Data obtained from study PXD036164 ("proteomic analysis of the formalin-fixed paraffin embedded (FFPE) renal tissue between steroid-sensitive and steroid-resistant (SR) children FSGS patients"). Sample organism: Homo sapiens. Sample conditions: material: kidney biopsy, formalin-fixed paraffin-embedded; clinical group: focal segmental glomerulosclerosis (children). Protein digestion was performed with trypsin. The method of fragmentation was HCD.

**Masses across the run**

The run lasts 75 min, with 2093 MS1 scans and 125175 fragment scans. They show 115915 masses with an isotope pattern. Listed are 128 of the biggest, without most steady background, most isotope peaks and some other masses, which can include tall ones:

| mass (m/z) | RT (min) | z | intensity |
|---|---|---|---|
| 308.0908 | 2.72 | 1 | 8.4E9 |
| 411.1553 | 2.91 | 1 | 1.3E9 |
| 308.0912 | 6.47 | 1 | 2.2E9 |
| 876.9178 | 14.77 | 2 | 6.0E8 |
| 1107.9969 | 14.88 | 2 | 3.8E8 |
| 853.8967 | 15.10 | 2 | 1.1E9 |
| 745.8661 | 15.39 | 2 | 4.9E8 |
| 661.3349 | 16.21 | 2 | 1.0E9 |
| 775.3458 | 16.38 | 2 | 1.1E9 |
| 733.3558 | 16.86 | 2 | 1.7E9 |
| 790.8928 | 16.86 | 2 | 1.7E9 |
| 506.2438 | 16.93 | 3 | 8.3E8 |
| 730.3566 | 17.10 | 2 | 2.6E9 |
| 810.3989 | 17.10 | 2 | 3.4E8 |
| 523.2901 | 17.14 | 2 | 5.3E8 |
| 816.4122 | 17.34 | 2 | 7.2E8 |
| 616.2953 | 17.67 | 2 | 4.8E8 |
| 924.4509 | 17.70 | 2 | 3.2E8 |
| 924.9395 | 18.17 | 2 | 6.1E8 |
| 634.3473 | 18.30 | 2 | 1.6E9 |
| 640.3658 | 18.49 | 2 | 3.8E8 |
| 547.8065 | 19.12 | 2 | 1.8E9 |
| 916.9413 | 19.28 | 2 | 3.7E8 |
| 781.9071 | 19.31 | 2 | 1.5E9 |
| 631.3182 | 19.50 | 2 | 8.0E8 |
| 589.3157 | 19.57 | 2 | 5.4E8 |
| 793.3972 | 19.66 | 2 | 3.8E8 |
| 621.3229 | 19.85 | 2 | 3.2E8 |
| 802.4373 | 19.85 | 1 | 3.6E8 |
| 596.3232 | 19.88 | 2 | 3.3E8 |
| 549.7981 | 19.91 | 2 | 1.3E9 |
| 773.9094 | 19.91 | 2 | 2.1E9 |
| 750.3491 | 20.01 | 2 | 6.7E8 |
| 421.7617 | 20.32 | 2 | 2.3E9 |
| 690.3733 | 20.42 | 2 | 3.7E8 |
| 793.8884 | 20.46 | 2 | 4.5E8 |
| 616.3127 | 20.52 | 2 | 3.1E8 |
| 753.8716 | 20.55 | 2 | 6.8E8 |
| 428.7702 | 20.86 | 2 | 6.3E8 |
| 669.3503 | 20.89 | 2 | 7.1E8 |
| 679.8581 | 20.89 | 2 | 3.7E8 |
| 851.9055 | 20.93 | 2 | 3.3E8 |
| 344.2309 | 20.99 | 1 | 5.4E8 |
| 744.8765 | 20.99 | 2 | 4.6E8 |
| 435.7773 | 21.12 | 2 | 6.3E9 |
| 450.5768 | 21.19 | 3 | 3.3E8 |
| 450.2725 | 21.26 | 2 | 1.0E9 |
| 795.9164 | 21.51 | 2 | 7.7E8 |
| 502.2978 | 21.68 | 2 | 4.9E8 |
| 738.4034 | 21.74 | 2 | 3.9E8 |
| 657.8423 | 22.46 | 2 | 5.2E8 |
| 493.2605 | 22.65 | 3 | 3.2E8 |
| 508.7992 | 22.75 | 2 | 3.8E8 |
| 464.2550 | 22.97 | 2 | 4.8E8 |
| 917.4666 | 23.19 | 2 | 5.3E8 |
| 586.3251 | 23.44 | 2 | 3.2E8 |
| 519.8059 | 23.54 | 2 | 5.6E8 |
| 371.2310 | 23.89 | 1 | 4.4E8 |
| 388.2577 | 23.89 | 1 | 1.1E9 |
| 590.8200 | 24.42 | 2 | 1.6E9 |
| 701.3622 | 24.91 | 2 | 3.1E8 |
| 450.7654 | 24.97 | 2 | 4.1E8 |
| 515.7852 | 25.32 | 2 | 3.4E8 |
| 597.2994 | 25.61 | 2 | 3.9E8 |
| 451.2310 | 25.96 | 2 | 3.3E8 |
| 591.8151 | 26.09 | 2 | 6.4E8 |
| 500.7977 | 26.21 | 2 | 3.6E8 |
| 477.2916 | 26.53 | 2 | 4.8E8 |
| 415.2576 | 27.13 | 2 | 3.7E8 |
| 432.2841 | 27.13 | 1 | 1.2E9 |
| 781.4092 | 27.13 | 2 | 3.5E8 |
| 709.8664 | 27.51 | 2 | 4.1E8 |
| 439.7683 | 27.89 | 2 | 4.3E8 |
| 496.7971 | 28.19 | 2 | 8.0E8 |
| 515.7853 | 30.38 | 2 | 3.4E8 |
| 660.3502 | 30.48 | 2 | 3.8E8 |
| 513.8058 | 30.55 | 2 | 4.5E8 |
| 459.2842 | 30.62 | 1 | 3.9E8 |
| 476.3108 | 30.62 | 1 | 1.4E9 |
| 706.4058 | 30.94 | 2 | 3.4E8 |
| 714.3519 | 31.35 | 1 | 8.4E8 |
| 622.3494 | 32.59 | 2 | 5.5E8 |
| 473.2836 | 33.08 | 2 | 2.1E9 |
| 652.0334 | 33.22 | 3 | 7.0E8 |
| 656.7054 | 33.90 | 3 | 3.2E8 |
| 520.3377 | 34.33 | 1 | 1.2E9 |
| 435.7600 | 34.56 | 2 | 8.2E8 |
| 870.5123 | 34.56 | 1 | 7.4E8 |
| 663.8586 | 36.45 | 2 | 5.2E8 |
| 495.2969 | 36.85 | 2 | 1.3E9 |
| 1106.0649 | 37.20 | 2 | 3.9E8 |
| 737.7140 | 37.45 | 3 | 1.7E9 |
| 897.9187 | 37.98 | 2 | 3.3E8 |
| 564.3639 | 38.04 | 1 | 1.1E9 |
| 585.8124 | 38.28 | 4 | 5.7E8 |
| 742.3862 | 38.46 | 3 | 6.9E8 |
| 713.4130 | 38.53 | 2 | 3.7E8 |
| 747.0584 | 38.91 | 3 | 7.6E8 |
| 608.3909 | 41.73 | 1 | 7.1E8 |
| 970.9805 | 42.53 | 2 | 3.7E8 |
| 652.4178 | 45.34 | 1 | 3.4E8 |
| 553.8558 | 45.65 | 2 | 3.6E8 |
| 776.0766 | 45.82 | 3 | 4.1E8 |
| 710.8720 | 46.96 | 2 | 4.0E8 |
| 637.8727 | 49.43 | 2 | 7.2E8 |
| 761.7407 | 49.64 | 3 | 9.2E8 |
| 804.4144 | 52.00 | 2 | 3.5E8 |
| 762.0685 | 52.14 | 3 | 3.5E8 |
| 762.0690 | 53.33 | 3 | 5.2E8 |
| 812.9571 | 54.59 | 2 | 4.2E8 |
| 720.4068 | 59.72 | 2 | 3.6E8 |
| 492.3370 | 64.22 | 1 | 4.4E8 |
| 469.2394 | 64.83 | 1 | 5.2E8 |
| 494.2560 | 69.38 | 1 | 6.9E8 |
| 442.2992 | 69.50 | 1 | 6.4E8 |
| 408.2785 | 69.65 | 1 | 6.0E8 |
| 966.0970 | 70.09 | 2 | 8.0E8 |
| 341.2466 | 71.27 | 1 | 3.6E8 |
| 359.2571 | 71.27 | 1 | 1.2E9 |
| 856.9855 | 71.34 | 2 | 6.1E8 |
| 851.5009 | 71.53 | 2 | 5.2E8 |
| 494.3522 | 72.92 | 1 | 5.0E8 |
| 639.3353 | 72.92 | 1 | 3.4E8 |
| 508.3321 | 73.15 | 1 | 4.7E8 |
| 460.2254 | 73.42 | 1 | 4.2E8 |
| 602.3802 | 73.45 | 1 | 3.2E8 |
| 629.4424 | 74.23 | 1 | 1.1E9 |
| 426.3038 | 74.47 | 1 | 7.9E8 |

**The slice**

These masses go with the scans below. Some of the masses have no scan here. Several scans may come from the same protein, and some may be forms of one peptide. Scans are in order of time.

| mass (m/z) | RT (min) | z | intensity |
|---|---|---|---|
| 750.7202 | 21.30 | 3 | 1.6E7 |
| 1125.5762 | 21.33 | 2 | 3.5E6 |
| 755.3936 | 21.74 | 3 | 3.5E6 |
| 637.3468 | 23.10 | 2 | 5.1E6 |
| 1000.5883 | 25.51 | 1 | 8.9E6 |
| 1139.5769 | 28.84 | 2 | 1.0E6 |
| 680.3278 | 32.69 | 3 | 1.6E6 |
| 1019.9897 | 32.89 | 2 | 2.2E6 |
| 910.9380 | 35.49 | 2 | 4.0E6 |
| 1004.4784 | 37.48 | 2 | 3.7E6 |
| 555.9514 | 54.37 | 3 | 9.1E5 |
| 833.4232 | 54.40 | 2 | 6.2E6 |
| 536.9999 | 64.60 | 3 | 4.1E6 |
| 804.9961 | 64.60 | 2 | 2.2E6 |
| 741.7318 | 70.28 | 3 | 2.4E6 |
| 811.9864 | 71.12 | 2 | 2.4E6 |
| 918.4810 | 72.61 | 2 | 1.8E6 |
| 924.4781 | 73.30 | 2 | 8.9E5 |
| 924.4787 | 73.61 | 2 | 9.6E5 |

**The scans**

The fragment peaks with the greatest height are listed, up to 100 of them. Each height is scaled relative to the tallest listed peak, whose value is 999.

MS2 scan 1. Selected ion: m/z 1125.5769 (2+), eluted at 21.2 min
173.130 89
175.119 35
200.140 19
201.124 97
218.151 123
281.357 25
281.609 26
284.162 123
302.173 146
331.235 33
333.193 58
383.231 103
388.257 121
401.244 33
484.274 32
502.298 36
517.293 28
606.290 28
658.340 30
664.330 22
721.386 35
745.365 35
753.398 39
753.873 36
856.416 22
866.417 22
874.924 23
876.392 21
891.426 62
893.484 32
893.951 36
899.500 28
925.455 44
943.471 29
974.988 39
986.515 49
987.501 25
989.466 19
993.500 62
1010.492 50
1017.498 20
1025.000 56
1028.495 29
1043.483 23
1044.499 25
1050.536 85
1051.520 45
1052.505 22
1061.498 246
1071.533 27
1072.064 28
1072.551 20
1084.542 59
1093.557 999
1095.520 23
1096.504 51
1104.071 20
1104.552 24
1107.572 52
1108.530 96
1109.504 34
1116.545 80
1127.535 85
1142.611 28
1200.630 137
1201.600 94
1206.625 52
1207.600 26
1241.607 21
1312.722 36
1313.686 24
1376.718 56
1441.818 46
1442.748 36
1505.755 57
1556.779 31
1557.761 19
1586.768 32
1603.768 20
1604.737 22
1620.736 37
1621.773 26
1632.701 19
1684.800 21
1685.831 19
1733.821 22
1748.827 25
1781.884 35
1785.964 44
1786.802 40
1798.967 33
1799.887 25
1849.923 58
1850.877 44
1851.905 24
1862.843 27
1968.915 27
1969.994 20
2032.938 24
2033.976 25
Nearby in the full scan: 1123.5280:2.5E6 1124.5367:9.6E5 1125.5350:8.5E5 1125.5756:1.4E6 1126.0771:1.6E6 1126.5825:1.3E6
Assignment: SITVTQDEGIRPSTTM[Oxidation]EGLAK
Probability correct: 99%
Assigned peaks:
  302.173 b3
  1200.630 b11
  284.162 b3-H2O
  218.151 y2
  388.257 y4
  383.231 b4-H2O
  201.124 b2
  173.130 a2
  1116.545 p-H2O^2
  1849.923 y17
  1505.755 y14
  1376.718 y13
  1206.625 y11
  986.515 y10-CH4SO
  925.455 y17^2
  974.988 y18^2
  753.398 y14^2
  1312.722 y13-CH4SO
  745.365 b7
  721.386 y14-CH4SO^2
  401.244 b4
  331.235 y3
  484.274 b5-H2O
  1142.611 y11-CH4SO
  517.293 y5
  1862.843 b17
  1748.827 y16
  874.924 y16^2
  866.417 y8
  664.330 y6
  856.416 b8-H2O
  1733.821 b16
  1052.505 b20^2
  1603.768 y15-NH3
  200.140 y2-H2O

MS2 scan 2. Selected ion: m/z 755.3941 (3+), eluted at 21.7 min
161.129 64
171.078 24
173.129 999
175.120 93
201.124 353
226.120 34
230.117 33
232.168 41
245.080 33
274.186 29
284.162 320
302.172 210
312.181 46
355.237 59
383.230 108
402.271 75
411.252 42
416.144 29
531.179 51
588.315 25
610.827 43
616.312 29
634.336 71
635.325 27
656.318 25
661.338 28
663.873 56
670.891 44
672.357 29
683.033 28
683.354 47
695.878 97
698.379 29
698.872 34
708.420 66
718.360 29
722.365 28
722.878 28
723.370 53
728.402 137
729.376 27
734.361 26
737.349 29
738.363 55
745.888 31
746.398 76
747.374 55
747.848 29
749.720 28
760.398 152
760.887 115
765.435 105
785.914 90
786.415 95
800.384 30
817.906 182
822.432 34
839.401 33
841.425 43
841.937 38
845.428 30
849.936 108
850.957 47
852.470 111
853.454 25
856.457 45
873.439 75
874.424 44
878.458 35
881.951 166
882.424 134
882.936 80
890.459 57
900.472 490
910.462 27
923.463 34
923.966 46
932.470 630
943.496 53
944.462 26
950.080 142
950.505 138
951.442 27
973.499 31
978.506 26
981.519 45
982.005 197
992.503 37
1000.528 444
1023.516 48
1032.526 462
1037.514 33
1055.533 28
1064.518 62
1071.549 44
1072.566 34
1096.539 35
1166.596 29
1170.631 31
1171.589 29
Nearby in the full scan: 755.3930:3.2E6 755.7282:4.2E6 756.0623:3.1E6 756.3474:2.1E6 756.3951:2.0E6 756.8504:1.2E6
Assignment: not identified

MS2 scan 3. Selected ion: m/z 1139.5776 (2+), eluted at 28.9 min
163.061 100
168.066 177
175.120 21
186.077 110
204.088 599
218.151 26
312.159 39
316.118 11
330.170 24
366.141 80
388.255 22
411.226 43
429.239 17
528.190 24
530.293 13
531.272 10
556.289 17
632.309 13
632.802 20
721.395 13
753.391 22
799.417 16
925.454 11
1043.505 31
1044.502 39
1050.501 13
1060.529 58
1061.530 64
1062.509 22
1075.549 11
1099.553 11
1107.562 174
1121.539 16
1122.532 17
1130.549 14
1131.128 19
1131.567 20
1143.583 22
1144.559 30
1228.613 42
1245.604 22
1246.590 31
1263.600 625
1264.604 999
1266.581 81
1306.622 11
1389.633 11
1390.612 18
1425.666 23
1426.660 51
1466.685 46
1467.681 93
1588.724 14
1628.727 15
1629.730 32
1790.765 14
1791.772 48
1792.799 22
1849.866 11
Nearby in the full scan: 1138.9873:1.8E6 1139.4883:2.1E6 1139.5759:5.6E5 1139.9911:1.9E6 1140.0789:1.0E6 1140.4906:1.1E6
Assignment: [Formyl]-SITVTQDEGIRPSTTM[Oxidation]EGLAK
Probability correct: 35%
Assigned peaks:
  411.226 b4-H2O
  1228.613 b11
  312.159 b3-H2O
  218.151 y2
  330.170 b3
  753.391 y14^2
  388.255 y4
  429.239 b4
  1130.549 p-H2O^2
  1050.501 y10
  1849.866 y17
  925.454 y17^2

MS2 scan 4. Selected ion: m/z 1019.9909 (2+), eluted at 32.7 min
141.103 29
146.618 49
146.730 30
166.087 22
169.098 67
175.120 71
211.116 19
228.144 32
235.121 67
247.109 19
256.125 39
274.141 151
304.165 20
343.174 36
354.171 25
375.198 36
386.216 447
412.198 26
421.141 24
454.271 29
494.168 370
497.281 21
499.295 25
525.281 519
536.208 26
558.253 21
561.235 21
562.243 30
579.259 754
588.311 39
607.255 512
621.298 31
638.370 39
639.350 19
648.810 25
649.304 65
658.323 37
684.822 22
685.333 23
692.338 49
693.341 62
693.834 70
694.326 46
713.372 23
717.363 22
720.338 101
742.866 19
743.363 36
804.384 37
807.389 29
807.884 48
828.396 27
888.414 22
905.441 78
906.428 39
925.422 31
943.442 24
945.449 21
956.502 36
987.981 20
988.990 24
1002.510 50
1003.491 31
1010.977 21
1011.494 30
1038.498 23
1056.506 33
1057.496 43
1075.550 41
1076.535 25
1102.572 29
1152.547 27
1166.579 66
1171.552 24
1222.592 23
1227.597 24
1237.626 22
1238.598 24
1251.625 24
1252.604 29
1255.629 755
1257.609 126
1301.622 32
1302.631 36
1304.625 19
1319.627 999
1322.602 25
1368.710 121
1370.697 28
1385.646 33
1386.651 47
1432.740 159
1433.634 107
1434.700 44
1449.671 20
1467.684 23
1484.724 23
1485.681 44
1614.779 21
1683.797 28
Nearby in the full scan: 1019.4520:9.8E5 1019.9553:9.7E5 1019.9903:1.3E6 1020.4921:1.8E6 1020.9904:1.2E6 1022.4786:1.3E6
Assignment: ARDC[Trioxidation]LIPM[Oxidation]GITSENVAER
Probability correct: 85%
Assigned peaks:
  1319.627 y12
  1255.629 y12-CH4SO
  579.259 a5
  607.255 b5
  494.168 b4
  1432.740 y13
  1368.710 y13-CH4SO
  1433.634 b13-H2O
  720.338 b6
  905.441 y8
  175.120 y1
  692.338 a6
  1075.550 y10
  588.311 y5
  906.428 y16^2
  804.384 y7
  1302.631 y12-NH3
  343.174 b3
  375.198 y3
  228.144 b2
  1301.622 y12-H2O
  1322.602 b12
  1222.592 y11
  717.363 y6
  888.414 y8-NH3
  1010.977 p-H2O^2
  304.165 y2
  987.981 p-CH4SO^2
  1304.625 b12-H2O
  211.116 b2-NH3

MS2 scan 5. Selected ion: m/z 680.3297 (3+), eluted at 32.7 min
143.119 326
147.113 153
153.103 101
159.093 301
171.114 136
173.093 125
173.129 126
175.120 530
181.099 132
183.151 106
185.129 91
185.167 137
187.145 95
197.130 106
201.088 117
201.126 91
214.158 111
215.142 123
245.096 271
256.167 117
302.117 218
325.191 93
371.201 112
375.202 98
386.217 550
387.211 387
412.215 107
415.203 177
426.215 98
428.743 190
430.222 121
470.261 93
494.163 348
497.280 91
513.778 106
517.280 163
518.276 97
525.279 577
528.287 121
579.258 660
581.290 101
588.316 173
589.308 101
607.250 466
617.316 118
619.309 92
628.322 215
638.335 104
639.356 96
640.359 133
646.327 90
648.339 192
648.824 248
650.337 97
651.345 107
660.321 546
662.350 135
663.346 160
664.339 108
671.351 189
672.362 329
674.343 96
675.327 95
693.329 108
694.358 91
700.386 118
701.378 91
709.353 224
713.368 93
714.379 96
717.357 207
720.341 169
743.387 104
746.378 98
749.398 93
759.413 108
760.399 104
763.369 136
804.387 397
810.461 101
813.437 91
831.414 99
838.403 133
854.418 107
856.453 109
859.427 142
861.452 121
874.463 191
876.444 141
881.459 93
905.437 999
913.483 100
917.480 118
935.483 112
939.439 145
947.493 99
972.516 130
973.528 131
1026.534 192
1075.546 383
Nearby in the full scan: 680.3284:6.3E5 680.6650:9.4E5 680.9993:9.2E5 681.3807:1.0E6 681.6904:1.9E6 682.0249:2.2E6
Same neutral mass as scan 4, at another charge and at about the same time. The peaks in common include scan 4's b6, y1, y3, y5, y6, y7, y8 and y10.
Assignment: ARDC[Trioxidation]LIPM[Oxidation]GITSENVAER
Probability correct: 75%
Next best: ARDC[Trioxidation]LIP[Oxidation]MGITSENVAER (confidence 10%)
The peaks do not settle the modification site.
Assigned peaks for the first candidate:
  905.437 y8
  579.258 a5
  660.321 y12^2
  175.120 y1
  607.250 b5
  804.387 y7
  1075.546 y10
  494.163 b4
  302.117 internal PM[Oxidation]G
  628.322 y12-CH4SO^2
  717.357 y6
  415.203 internal IPM[Oxidation]G
  588.316 y5
  720.341 b6
  375.202 y3

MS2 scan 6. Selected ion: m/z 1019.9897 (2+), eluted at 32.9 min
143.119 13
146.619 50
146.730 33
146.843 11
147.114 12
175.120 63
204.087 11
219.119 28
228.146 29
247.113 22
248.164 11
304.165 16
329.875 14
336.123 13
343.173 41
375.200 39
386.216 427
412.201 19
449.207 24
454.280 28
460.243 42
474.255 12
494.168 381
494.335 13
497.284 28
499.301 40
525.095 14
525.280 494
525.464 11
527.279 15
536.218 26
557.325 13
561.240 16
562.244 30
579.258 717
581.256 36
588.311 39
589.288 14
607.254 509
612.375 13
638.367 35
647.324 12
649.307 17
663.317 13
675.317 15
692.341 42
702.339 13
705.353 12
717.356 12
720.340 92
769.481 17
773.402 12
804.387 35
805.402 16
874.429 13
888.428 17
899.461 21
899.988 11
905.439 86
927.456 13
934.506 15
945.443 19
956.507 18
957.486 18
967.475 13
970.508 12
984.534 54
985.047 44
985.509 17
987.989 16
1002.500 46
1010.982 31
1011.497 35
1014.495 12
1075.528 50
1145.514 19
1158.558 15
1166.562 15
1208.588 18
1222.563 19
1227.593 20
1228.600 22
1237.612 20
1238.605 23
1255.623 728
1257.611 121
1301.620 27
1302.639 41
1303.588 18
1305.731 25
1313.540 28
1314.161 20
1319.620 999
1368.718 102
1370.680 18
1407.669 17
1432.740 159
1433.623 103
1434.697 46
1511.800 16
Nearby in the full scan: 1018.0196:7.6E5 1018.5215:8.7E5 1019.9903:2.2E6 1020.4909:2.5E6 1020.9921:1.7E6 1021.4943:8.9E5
Same precursor as scan 4 and at about the same time. Shared peaks include scan 4's y2, y3, y5, y6, y7, y8, y10 and y12.
Assignment: ARDC[Trioxidation]LIPM[Oxidation]GITSENVAER
Probability correct: 85%
Assigned peaks:
  1319.620 y12
  579.258 a5
  607.254 b5
  494.168 b4
  1368.718 y13-CH4SO
  720.340 b6
  905.439 y8
  175.120 y1
  1075.528 y10
  692.341 a6
  343.173 b3
  588.311 y5
  375.200 y3
  804.387 y7
  1010.982 p-H2O^2
  228.146 b2
  1301.620 y12-H2O
  536.218 internal RDC[Trioxidation]L
  1222.563 y11
  304.165 y2
  987.989 p-CH4SO^2
  717.356 y6
  773.402 y14^2

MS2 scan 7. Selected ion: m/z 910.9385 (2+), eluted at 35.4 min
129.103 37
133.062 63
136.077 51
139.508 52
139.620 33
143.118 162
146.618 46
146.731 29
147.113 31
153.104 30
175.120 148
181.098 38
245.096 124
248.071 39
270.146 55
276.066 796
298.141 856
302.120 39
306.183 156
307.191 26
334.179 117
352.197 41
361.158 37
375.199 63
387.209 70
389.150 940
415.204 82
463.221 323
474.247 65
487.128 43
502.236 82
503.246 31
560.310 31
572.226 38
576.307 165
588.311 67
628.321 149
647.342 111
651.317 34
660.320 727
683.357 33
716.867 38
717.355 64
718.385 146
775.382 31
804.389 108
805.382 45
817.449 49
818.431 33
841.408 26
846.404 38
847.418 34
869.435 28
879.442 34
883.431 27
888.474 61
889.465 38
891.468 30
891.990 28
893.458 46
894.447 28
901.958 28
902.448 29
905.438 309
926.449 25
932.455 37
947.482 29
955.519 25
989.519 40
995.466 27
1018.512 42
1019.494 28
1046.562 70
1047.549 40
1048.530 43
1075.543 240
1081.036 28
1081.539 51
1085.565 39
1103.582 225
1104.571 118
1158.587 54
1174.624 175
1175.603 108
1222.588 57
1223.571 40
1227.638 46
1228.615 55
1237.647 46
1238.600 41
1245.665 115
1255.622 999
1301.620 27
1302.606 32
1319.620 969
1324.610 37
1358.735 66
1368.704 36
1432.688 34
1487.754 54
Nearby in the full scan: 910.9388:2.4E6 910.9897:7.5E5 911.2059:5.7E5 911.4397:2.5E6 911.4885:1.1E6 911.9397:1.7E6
Relative to scan 6, this peptide measures about 218.10 Da lighter. Recurring here: scan 6's y3, y5, y6, y7, y8, y10, y11 and y12. Shifted by that mass: scan 6's b4 to 276.066 (b2 here), b5 to 389.150 (b3 here), b6 to 502.236 (b4 here).
Assignment: DC[Carbamidomethyl]LIPM[Oxidation]GITSENVAER
Probability correct: 99%
Assigned peaks:
  1319.620 y12
  389.150 b3
  276.066 b2
  660.320 y12^2
  905.438 y8
  1075.543 y10
  628.321 y12-CH4SO^2
  175.120 y1
  245.096 internal PM[Oxidation]
  804.389 y7
  415.204 internal IPM[Oxidation]G
  502.236 b4
  387.209 internal C[Carbamidomethyl]LI
  588.311 y5
  717.355 y6
  375.199 y3
  1222.588 y11
  1158.587 y11-CH4SO
  1018.512 y9
  302.120 internal PM[Oxidation]G
  248.071 a2
  716.867 y13^2
  361.158 a3
  651.317 y12-H2O^2
  1302.606 y12-NH3
  1301.620 y12-H2O

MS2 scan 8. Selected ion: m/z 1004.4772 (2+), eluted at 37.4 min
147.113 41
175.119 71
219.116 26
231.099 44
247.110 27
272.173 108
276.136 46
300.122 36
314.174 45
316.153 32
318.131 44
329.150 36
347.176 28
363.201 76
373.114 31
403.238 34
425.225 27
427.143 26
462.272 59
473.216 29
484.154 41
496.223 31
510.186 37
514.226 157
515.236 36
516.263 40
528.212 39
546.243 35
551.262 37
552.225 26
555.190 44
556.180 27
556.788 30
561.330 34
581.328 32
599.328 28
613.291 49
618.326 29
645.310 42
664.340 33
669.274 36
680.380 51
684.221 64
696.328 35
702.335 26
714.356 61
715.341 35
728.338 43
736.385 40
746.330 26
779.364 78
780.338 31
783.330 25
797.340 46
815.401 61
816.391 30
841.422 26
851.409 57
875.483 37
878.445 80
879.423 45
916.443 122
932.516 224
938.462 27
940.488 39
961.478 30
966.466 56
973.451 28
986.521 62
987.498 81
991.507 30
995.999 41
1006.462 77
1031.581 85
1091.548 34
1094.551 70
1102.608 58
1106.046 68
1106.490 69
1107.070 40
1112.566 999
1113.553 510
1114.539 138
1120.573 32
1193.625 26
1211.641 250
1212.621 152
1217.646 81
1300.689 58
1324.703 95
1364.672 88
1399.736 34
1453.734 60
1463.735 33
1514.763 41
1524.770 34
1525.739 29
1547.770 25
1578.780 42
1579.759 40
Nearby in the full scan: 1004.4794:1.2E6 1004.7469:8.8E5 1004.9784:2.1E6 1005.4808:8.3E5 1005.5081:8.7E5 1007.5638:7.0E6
Assignment: GC[Trioxidation]FQAEIVPVTTTVHDDK
Probability correct: 85%
Assigned peaks:
  1112.566 y10
  1211.641 y11
  514.226 y4
  916.443 y8
  1324.703 y12
  1094.551 y10-H2O
  684.221 b6
  815.401 y7
  1453.734 y13
  613.291 y5
  314.174 internal AEI
  555.190 b5
  484.154 b4
  147.113 y1
  696.328 y6-H2O
  1524.770 y14
  496.223 y4-H2O
  816.391 b15^2
  556.788 y10^2
  1193.625 y11-H2O

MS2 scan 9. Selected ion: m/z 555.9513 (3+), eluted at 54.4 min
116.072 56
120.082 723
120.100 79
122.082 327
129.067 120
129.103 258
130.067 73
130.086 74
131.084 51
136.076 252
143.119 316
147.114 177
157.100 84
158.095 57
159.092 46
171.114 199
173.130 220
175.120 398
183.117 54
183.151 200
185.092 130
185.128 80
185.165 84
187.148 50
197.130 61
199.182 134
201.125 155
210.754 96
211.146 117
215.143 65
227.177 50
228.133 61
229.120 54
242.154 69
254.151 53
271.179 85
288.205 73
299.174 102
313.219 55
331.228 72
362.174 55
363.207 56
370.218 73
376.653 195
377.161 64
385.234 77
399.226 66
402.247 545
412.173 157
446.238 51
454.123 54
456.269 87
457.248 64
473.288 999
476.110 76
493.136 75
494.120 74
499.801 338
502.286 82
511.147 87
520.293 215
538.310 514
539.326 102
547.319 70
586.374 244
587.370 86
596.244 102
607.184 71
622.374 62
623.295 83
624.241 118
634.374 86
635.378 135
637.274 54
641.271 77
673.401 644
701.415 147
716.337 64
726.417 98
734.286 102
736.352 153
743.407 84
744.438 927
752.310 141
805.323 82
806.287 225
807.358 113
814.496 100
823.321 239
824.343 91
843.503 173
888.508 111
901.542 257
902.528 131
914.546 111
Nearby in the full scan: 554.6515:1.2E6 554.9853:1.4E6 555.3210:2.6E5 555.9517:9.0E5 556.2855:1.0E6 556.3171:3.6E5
Assignment: QC[Trioxidation]SSGLQAVASIAGGIR
Probability correct: 85%
Assigned peaks:
  473.288 y5
  744.438 y8
  673.401 y7
  402.247 y4
  175.120 y1
  586.374 y6
  823.321 b8
  806.287 b8-NH3
  843.503 y9
  624.241 b6
  914.546 y10
  299.174 internal GLQ
  734.286 b7-H2O
  726.417 y8-H2O
  511.147 b5
  271.179 y2-NH3
  805.323 b8-H2O
  493.136 b5-H2O
  494.120 b5-NH3
  288.205 y2
  228.133 internal GGI
  158.095 y1-NH3
  454.123 b4

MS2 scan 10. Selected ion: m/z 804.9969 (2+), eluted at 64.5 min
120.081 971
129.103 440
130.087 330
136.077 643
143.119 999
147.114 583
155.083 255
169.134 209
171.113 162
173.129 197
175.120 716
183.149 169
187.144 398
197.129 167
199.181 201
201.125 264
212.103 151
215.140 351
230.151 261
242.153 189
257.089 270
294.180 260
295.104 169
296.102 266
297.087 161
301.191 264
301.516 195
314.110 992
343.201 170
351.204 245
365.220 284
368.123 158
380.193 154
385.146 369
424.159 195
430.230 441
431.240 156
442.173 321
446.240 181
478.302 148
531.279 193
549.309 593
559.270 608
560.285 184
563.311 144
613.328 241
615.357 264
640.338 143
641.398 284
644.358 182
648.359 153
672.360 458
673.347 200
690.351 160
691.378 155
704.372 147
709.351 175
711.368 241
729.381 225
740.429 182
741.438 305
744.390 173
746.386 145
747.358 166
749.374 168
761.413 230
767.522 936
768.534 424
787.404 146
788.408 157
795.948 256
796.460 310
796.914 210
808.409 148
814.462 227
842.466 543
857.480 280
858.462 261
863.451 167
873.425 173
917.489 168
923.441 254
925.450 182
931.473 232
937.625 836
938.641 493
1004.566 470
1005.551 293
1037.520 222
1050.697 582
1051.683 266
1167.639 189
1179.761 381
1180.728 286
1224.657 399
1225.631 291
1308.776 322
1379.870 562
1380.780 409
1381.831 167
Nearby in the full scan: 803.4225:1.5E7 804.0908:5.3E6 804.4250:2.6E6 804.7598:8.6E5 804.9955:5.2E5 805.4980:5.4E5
Assignment: SK[Methyl]AEELGLPILGVLR
Probability correct: 90%
Assigned peaks:
  767.522 y7
  937.625 y9
  175.120 y1
  559.270 b5
  1050.697 y10
  842.466 b8
  672.360 b6
  430.230 b4
  1179.761 y11
  1308.776 y12
  301.191 b3
  230.151 b2
  711.368 b7-H2O
  729.381 b7
  531.279 a5
  343.201 internal K[Methyl]AE

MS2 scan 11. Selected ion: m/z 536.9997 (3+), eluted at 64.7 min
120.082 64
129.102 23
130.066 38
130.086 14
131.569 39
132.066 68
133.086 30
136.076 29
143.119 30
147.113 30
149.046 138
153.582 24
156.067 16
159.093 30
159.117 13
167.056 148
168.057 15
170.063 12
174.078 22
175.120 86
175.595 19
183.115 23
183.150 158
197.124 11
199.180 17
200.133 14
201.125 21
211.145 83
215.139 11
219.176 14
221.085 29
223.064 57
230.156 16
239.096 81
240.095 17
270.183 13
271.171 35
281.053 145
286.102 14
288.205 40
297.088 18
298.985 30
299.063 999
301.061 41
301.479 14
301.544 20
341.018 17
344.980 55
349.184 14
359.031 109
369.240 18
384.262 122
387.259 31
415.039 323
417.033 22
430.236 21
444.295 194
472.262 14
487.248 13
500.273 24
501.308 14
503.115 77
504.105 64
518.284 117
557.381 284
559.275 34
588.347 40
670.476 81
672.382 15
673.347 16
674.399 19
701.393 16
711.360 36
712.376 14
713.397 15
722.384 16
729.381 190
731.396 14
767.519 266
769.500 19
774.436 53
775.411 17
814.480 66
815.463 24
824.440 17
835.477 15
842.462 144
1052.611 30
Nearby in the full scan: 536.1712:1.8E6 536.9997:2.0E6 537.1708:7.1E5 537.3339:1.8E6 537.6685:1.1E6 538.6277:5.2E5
Same neutral mass as scan 10, in a different charge state and at about the same time. Shared peaks include that scan's b2, b4, b5, b7, b8, y1 and y7.
Assignment: SK[Methyl]AEELGLPILGVLR
Probability correct: 75%
Next best: SKAE[Methyl]ELGLPILGVLR (confidence 10%)
The peaks do not settle the modification site.
Assigned peaks for the first candidate:
  557.381 y5
  767.519 y7
  444.295 y4
  729.381 b7
  842.462 b8
  384.262 y7^2
  175.120 y1
  288.205 y2
  559.275 b5
  1052.611 b10
  430.236 b4
  230.156 b2
  701.393 a7
  270.183 internal LGV

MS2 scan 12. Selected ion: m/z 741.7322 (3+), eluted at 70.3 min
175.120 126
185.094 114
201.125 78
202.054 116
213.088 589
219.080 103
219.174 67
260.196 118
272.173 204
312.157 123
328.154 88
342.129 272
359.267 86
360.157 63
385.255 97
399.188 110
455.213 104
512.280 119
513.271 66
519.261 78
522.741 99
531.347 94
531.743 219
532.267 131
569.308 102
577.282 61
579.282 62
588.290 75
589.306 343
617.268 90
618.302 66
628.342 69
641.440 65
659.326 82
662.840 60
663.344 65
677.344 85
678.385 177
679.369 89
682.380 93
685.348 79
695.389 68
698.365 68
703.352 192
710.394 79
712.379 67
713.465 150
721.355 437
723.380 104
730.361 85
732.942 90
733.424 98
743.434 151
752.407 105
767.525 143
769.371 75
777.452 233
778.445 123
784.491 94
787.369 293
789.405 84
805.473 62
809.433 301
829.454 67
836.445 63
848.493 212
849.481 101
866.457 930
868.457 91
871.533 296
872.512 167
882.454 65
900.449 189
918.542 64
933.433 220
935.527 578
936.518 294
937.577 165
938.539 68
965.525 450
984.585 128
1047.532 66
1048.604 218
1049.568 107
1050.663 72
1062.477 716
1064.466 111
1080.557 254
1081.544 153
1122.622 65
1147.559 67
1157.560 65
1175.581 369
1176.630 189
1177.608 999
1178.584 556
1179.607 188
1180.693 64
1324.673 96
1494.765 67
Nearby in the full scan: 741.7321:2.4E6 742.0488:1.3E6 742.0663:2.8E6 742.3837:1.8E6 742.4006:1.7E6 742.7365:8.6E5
Assignment: no confident match

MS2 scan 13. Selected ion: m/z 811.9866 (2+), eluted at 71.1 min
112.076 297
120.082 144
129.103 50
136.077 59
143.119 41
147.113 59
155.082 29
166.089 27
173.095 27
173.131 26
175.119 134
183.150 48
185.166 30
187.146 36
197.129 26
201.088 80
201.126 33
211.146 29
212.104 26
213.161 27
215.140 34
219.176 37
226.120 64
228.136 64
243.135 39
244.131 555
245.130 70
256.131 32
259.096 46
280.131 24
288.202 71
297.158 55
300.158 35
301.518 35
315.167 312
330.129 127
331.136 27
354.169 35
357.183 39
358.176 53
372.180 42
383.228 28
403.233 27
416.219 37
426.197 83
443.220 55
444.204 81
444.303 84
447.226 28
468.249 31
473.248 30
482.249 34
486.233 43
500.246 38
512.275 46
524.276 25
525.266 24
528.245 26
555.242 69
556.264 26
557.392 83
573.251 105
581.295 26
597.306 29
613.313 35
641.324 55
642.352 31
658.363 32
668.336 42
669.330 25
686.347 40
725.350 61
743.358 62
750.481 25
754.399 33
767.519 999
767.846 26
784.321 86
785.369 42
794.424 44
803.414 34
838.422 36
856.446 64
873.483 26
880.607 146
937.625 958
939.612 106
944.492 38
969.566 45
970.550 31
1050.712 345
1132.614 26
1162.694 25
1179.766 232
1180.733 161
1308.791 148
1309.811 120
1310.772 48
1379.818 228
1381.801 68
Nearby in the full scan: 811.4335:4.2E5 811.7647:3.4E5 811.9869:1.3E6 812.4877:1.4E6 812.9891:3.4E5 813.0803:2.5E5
Against scan 10, this peptide measures about 13.98 Da heavier. Shared peaks include that scan's y1, y7, y9, y10, y11 and y12. Moved by the same mass: that scan's b2 to 244.131, b3 to 315.167, b4 to 444.204, b5 to 573.251, b6 to 686.347.
Assignment: SK[Formyl]AEELGLPILGVLR
Probability correct: 75%
Next best: [Formyl]-SKAEELGLPILGVLR (confidence 15%)
The peaks do not settle the modification site.
Assigned peaks for the first candidate:
  767.519 y7
  937.625 y9
  244.131 b2
  1050.712 y10
  315.167 b3
  1179.766 y11
  1379.818 y13
  1308.791 y12
  880.607 y8
  175.119 y1
  330.129 internal AEE
  573.251 b5
  426.197 b4-H2O
  444.204 b4
  201.088 internal AE
  288.202 y2
  555.242 b5-H2O
  228.136 internal K[Formyl]A
  856.446 b8
  226.120 b2-H2O
  743.358 b7
  725.350 b7-H2O
  297.158 b3-H2O
  183.150 internal LP-CO
  259.096 internal EE
  372.180 b7^2
  668.336 b6-H2O
  686.347 b6
  243.135 internal EL
  416.219 a4
  838.422 b8-H2O
  300.158 internal ELG
  215.140 internal EL-CO
  468.249 b9-H2O^2
  185.166 internal VL-CO
  211.146 internal LP
  213.161 internal VL
  750.481 y7-NH3

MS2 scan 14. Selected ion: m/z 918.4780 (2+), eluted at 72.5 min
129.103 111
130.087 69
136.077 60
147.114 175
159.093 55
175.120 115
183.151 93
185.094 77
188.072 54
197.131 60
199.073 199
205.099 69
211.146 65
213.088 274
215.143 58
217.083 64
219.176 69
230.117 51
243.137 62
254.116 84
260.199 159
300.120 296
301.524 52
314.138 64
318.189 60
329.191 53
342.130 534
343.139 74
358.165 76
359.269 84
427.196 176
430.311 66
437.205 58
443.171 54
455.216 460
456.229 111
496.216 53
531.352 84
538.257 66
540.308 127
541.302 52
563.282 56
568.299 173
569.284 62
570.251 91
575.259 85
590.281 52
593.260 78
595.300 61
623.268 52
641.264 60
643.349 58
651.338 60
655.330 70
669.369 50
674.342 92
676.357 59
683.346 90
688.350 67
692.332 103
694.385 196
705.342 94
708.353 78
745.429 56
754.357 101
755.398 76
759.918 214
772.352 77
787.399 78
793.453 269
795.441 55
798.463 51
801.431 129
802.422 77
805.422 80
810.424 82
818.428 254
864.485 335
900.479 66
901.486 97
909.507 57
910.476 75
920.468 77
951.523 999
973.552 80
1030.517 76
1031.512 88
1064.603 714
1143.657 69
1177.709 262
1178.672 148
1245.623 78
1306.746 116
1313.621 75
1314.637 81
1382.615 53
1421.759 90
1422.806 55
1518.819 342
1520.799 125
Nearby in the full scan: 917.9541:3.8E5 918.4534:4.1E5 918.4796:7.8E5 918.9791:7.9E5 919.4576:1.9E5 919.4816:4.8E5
Assignment: DTTPDELLSAVM[Dioxidation]TAVLK
Probability correct: 90%
Assigned peaks:
  951.523 y9
  1064.603 y10
  342.130 internal PDE
  455.216 internal PDEL
  1518.819 y14
  864.485 y8
  300.120 b3-H2O
  213.088 internal PD
  793.453 y7
  1177.709 y11
  759.918 y14^2
  199.073 b2-H2O
  694.385 y6
  147.114 y1
  568.299 internal PDELL
  260.199 y2
  801.431 y15-H2O^2
  1306.746 y12
  129.103 y1-H2O
  1421.759 y13
  531.352 y5
  359.269 y3
  810.424 y15^2
  185.094 internal PD-CO
  772.352 b7
  358.165 internal DEL
  655.330 internal PDELLS
  130.087 y1-NH3
  430.311 y4
  314.138 internal TPD
  217.083 b2
  243.137 internal EL
  676.357 y6-H2O

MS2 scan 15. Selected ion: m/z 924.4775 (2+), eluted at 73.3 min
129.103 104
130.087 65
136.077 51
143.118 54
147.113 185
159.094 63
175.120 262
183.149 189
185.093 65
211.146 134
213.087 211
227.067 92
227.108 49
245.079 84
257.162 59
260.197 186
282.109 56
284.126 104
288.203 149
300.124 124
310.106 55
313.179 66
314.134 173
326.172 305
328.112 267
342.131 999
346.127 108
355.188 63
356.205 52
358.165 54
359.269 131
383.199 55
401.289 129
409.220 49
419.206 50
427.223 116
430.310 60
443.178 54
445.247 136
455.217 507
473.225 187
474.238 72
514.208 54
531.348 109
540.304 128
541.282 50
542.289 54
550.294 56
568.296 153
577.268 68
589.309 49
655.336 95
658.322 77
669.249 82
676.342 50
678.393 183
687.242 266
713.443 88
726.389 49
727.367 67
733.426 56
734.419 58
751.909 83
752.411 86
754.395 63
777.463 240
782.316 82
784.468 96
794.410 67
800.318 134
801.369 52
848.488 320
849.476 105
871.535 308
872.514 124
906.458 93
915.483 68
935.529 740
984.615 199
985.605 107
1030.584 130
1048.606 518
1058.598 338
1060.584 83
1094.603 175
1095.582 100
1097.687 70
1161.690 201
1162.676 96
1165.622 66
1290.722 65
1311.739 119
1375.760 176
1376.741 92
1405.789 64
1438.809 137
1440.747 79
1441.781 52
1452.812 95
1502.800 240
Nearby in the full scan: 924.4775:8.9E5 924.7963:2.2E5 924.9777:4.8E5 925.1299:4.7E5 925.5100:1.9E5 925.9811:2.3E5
Against scan 14, this peptide measures about 12.00 Da heavier. Recurring here: scan 14's y1, y2, y3, y4 and y5.
Assignment: [Formyl]-DTTPDELLSAVM[Oxidation]TAVLK
Probability correct: 85%
Assigned peaks:
  342.131 internal PDE
  935.529 y9
  1048.606 y10
  455.217 internal PDEL
  848.488 y8
  328.112 b3-H2O
  687.242 b6
  777.463 y7
  1502.800 y14
  1161.690 y11
  984.615 y10-CH4SO
  260.197 y2
  147.113 y1
  678.393 y6
  314.134 internal TPD
  568.296 internal PDELL
  1438.809 y14-CH4SO
  800.318 b7
  359.269 y3
  1030.584 y10-H2O
  531.348 y5
  346.127 b3
  129.103 y1-H2O
  227.067 b2-H2O
  752.411 y14^2 M+1
  245.079 b2
  751.909 y14^2
  669.249 b6-H2O
  782.316 b7-H2O
  1097.687 y11-CH4SO
  130.087 y1-NH3
  1290.722 y12
  1405.789 y13
  430.310 y4
  443.178 b4

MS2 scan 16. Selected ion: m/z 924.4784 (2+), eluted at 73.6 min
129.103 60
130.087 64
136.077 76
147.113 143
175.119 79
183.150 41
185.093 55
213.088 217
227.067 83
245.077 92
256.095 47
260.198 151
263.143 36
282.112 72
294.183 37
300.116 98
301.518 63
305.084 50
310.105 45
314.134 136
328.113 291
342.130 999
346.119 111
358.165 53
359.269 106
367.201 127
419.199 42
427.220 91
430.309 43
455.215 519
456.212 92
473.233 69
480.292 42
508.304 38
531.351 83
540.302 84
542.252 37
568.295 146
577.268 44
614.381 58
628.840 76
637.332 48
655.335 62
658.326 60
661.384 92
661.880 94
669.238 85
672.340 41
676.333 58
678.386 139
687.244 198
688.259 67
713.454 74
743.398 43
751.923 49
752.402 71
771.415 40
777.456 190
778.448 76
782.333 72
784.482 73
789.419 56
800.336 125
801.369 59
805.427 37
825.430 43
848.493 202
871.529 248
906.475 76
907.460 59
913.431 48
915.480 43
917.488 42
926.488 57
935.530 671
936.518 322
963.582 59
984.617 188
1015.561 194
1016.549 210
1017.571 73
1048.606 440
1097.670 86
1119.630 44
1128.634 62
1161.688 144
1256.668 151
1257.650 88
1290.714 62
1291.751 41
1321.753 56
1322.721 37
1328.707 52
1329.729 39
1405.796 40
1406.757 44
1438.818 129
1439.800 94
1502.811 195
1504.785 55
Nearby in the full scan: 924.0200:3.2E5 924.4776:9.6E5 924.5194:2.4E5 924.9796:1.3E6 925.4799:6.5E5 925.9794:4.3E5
The same precursor as scan 15 and at about the same time. The peaks in common include that scan's y7, y8, y9, y10, y11, y12, y14 and y14^2.
Assignment: [Formyl]-DTTPDELLSAVM[Oxidation]TAVLK
Probability correct: 85%
Assigned peaks:
  342.130 internal PDE
  935.530 y9
  455.215 internal PDEL
  1048.606 y10
  328.113 b3-H2O
  871.529 y9-CH4SO
  848.493 y8
  687.244 b6
  1502.811 y14
  777.456 y7
  984.617 y10-CH4SO
  260.198 y2
  568.295 internal PDELL
  1161.688 y11
  147.113 y1
  678.386 y6
  314.134 internal TPD
  1438.818 y14-CH4SO
  800.336 b7
  346.119 b3
  359.269 y3
  245.077 b2
  669.238 b6-H2O
  531.351 y5
  227.067 b2-H2O
  713.454 y7-CH4SO
  782.333 b7-H2O
  130.087 y1-NH3
  655.335 internal PDELLS
  1290.714 y12
  129.103 y1-H2O
  751.923 y14^2
  913.431 b8
  430.309 y4
  915.480 p-H2O^2
  743.398 y14-NH3^2
  419.199 internal AVM[Oxidation]T

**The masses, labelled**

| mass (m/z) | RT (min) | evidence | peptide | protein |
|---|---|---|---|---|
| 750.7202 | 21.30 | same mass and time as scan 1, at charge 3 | SITVTQDEGIRPSTTM[Oxidation]EGLAK | ACAA1 |
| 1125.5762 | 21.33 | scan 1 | SITVTQDEGIRPSTTM[Oxidation]EGLAK | ACAA1 |
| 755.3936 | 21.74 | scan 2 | unlabelled | - |
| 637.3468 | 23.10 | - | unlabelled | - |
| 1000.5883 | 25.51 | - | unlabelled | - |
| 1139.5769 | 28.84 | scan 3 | [Formyl]-SITVTQDEGIRPSTTM[Oxidation]EGLAK (only a guess) | ACAA1, if the peptide is right |
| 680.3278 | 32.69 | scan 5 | ARDC[Trioxidation]LIPM[Oxidation]GITSENVAER (site uncertain) | ACAA1 |
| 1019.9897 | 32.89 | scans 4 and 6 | ARDC[Trioxidation]LIPM[Oxidation]GITSENVAER | ACAA1 |
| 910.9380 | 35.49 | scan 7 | DC[Carbamidomethyl]LIPM[Oxidation]GITSENVAER | ACAA1 |
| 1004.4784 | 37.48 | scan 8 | GC[Trioxidation]FQAEIVPVTTTVHDDK | ACAA1 |
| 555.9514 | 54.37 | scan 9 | QC[Trioxidation]SSGLQAVASIAGGIR | ACAA1 |
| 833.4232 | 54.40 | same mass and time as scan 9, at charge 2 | QC[Trioxidation]SSGLQAVASIAGGIR | ACAA1 |
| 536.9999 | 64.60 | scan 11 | SK[Methyl]AEELGLPILGVLR (site uncertain) | ACAA1 |
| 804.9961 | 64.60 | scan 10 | SK[Methyl]AEELGLPILGVLR | ACAA1 |
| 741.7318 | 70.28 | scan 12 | unlabelled | - |
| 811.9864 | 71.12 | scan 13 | SK[Formyl]AEELGLPILGVLR (site uncertain) | ACAA1 |
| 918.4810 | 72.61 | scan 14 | DTTPDELLSAVM[Dioxidation]TAVLK | ACAA1 |
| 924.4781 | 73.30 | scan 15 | [Formyl]-DTTPDELLSAVM[Oxidation]TAVLK | ACAA1 |
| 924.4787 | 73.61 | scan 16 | [Formyl]-DTTPDELLSAVM[Oxidation]TAVLK | ACAA1 |

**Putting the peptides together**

- Scans 1, 4, 5, 6, 7, 8, 9, 10, 11, 13, 14, 15 and 16: 7 peptides of 3-ketoacyl-CoA thiolase, peroxisomal (ACAA1, P09110). These scans cover residues 58-74, 122-138, 174-191, 217-234, 239-259 and 291-305 of its 424 residues. Scan 3 may belong here too.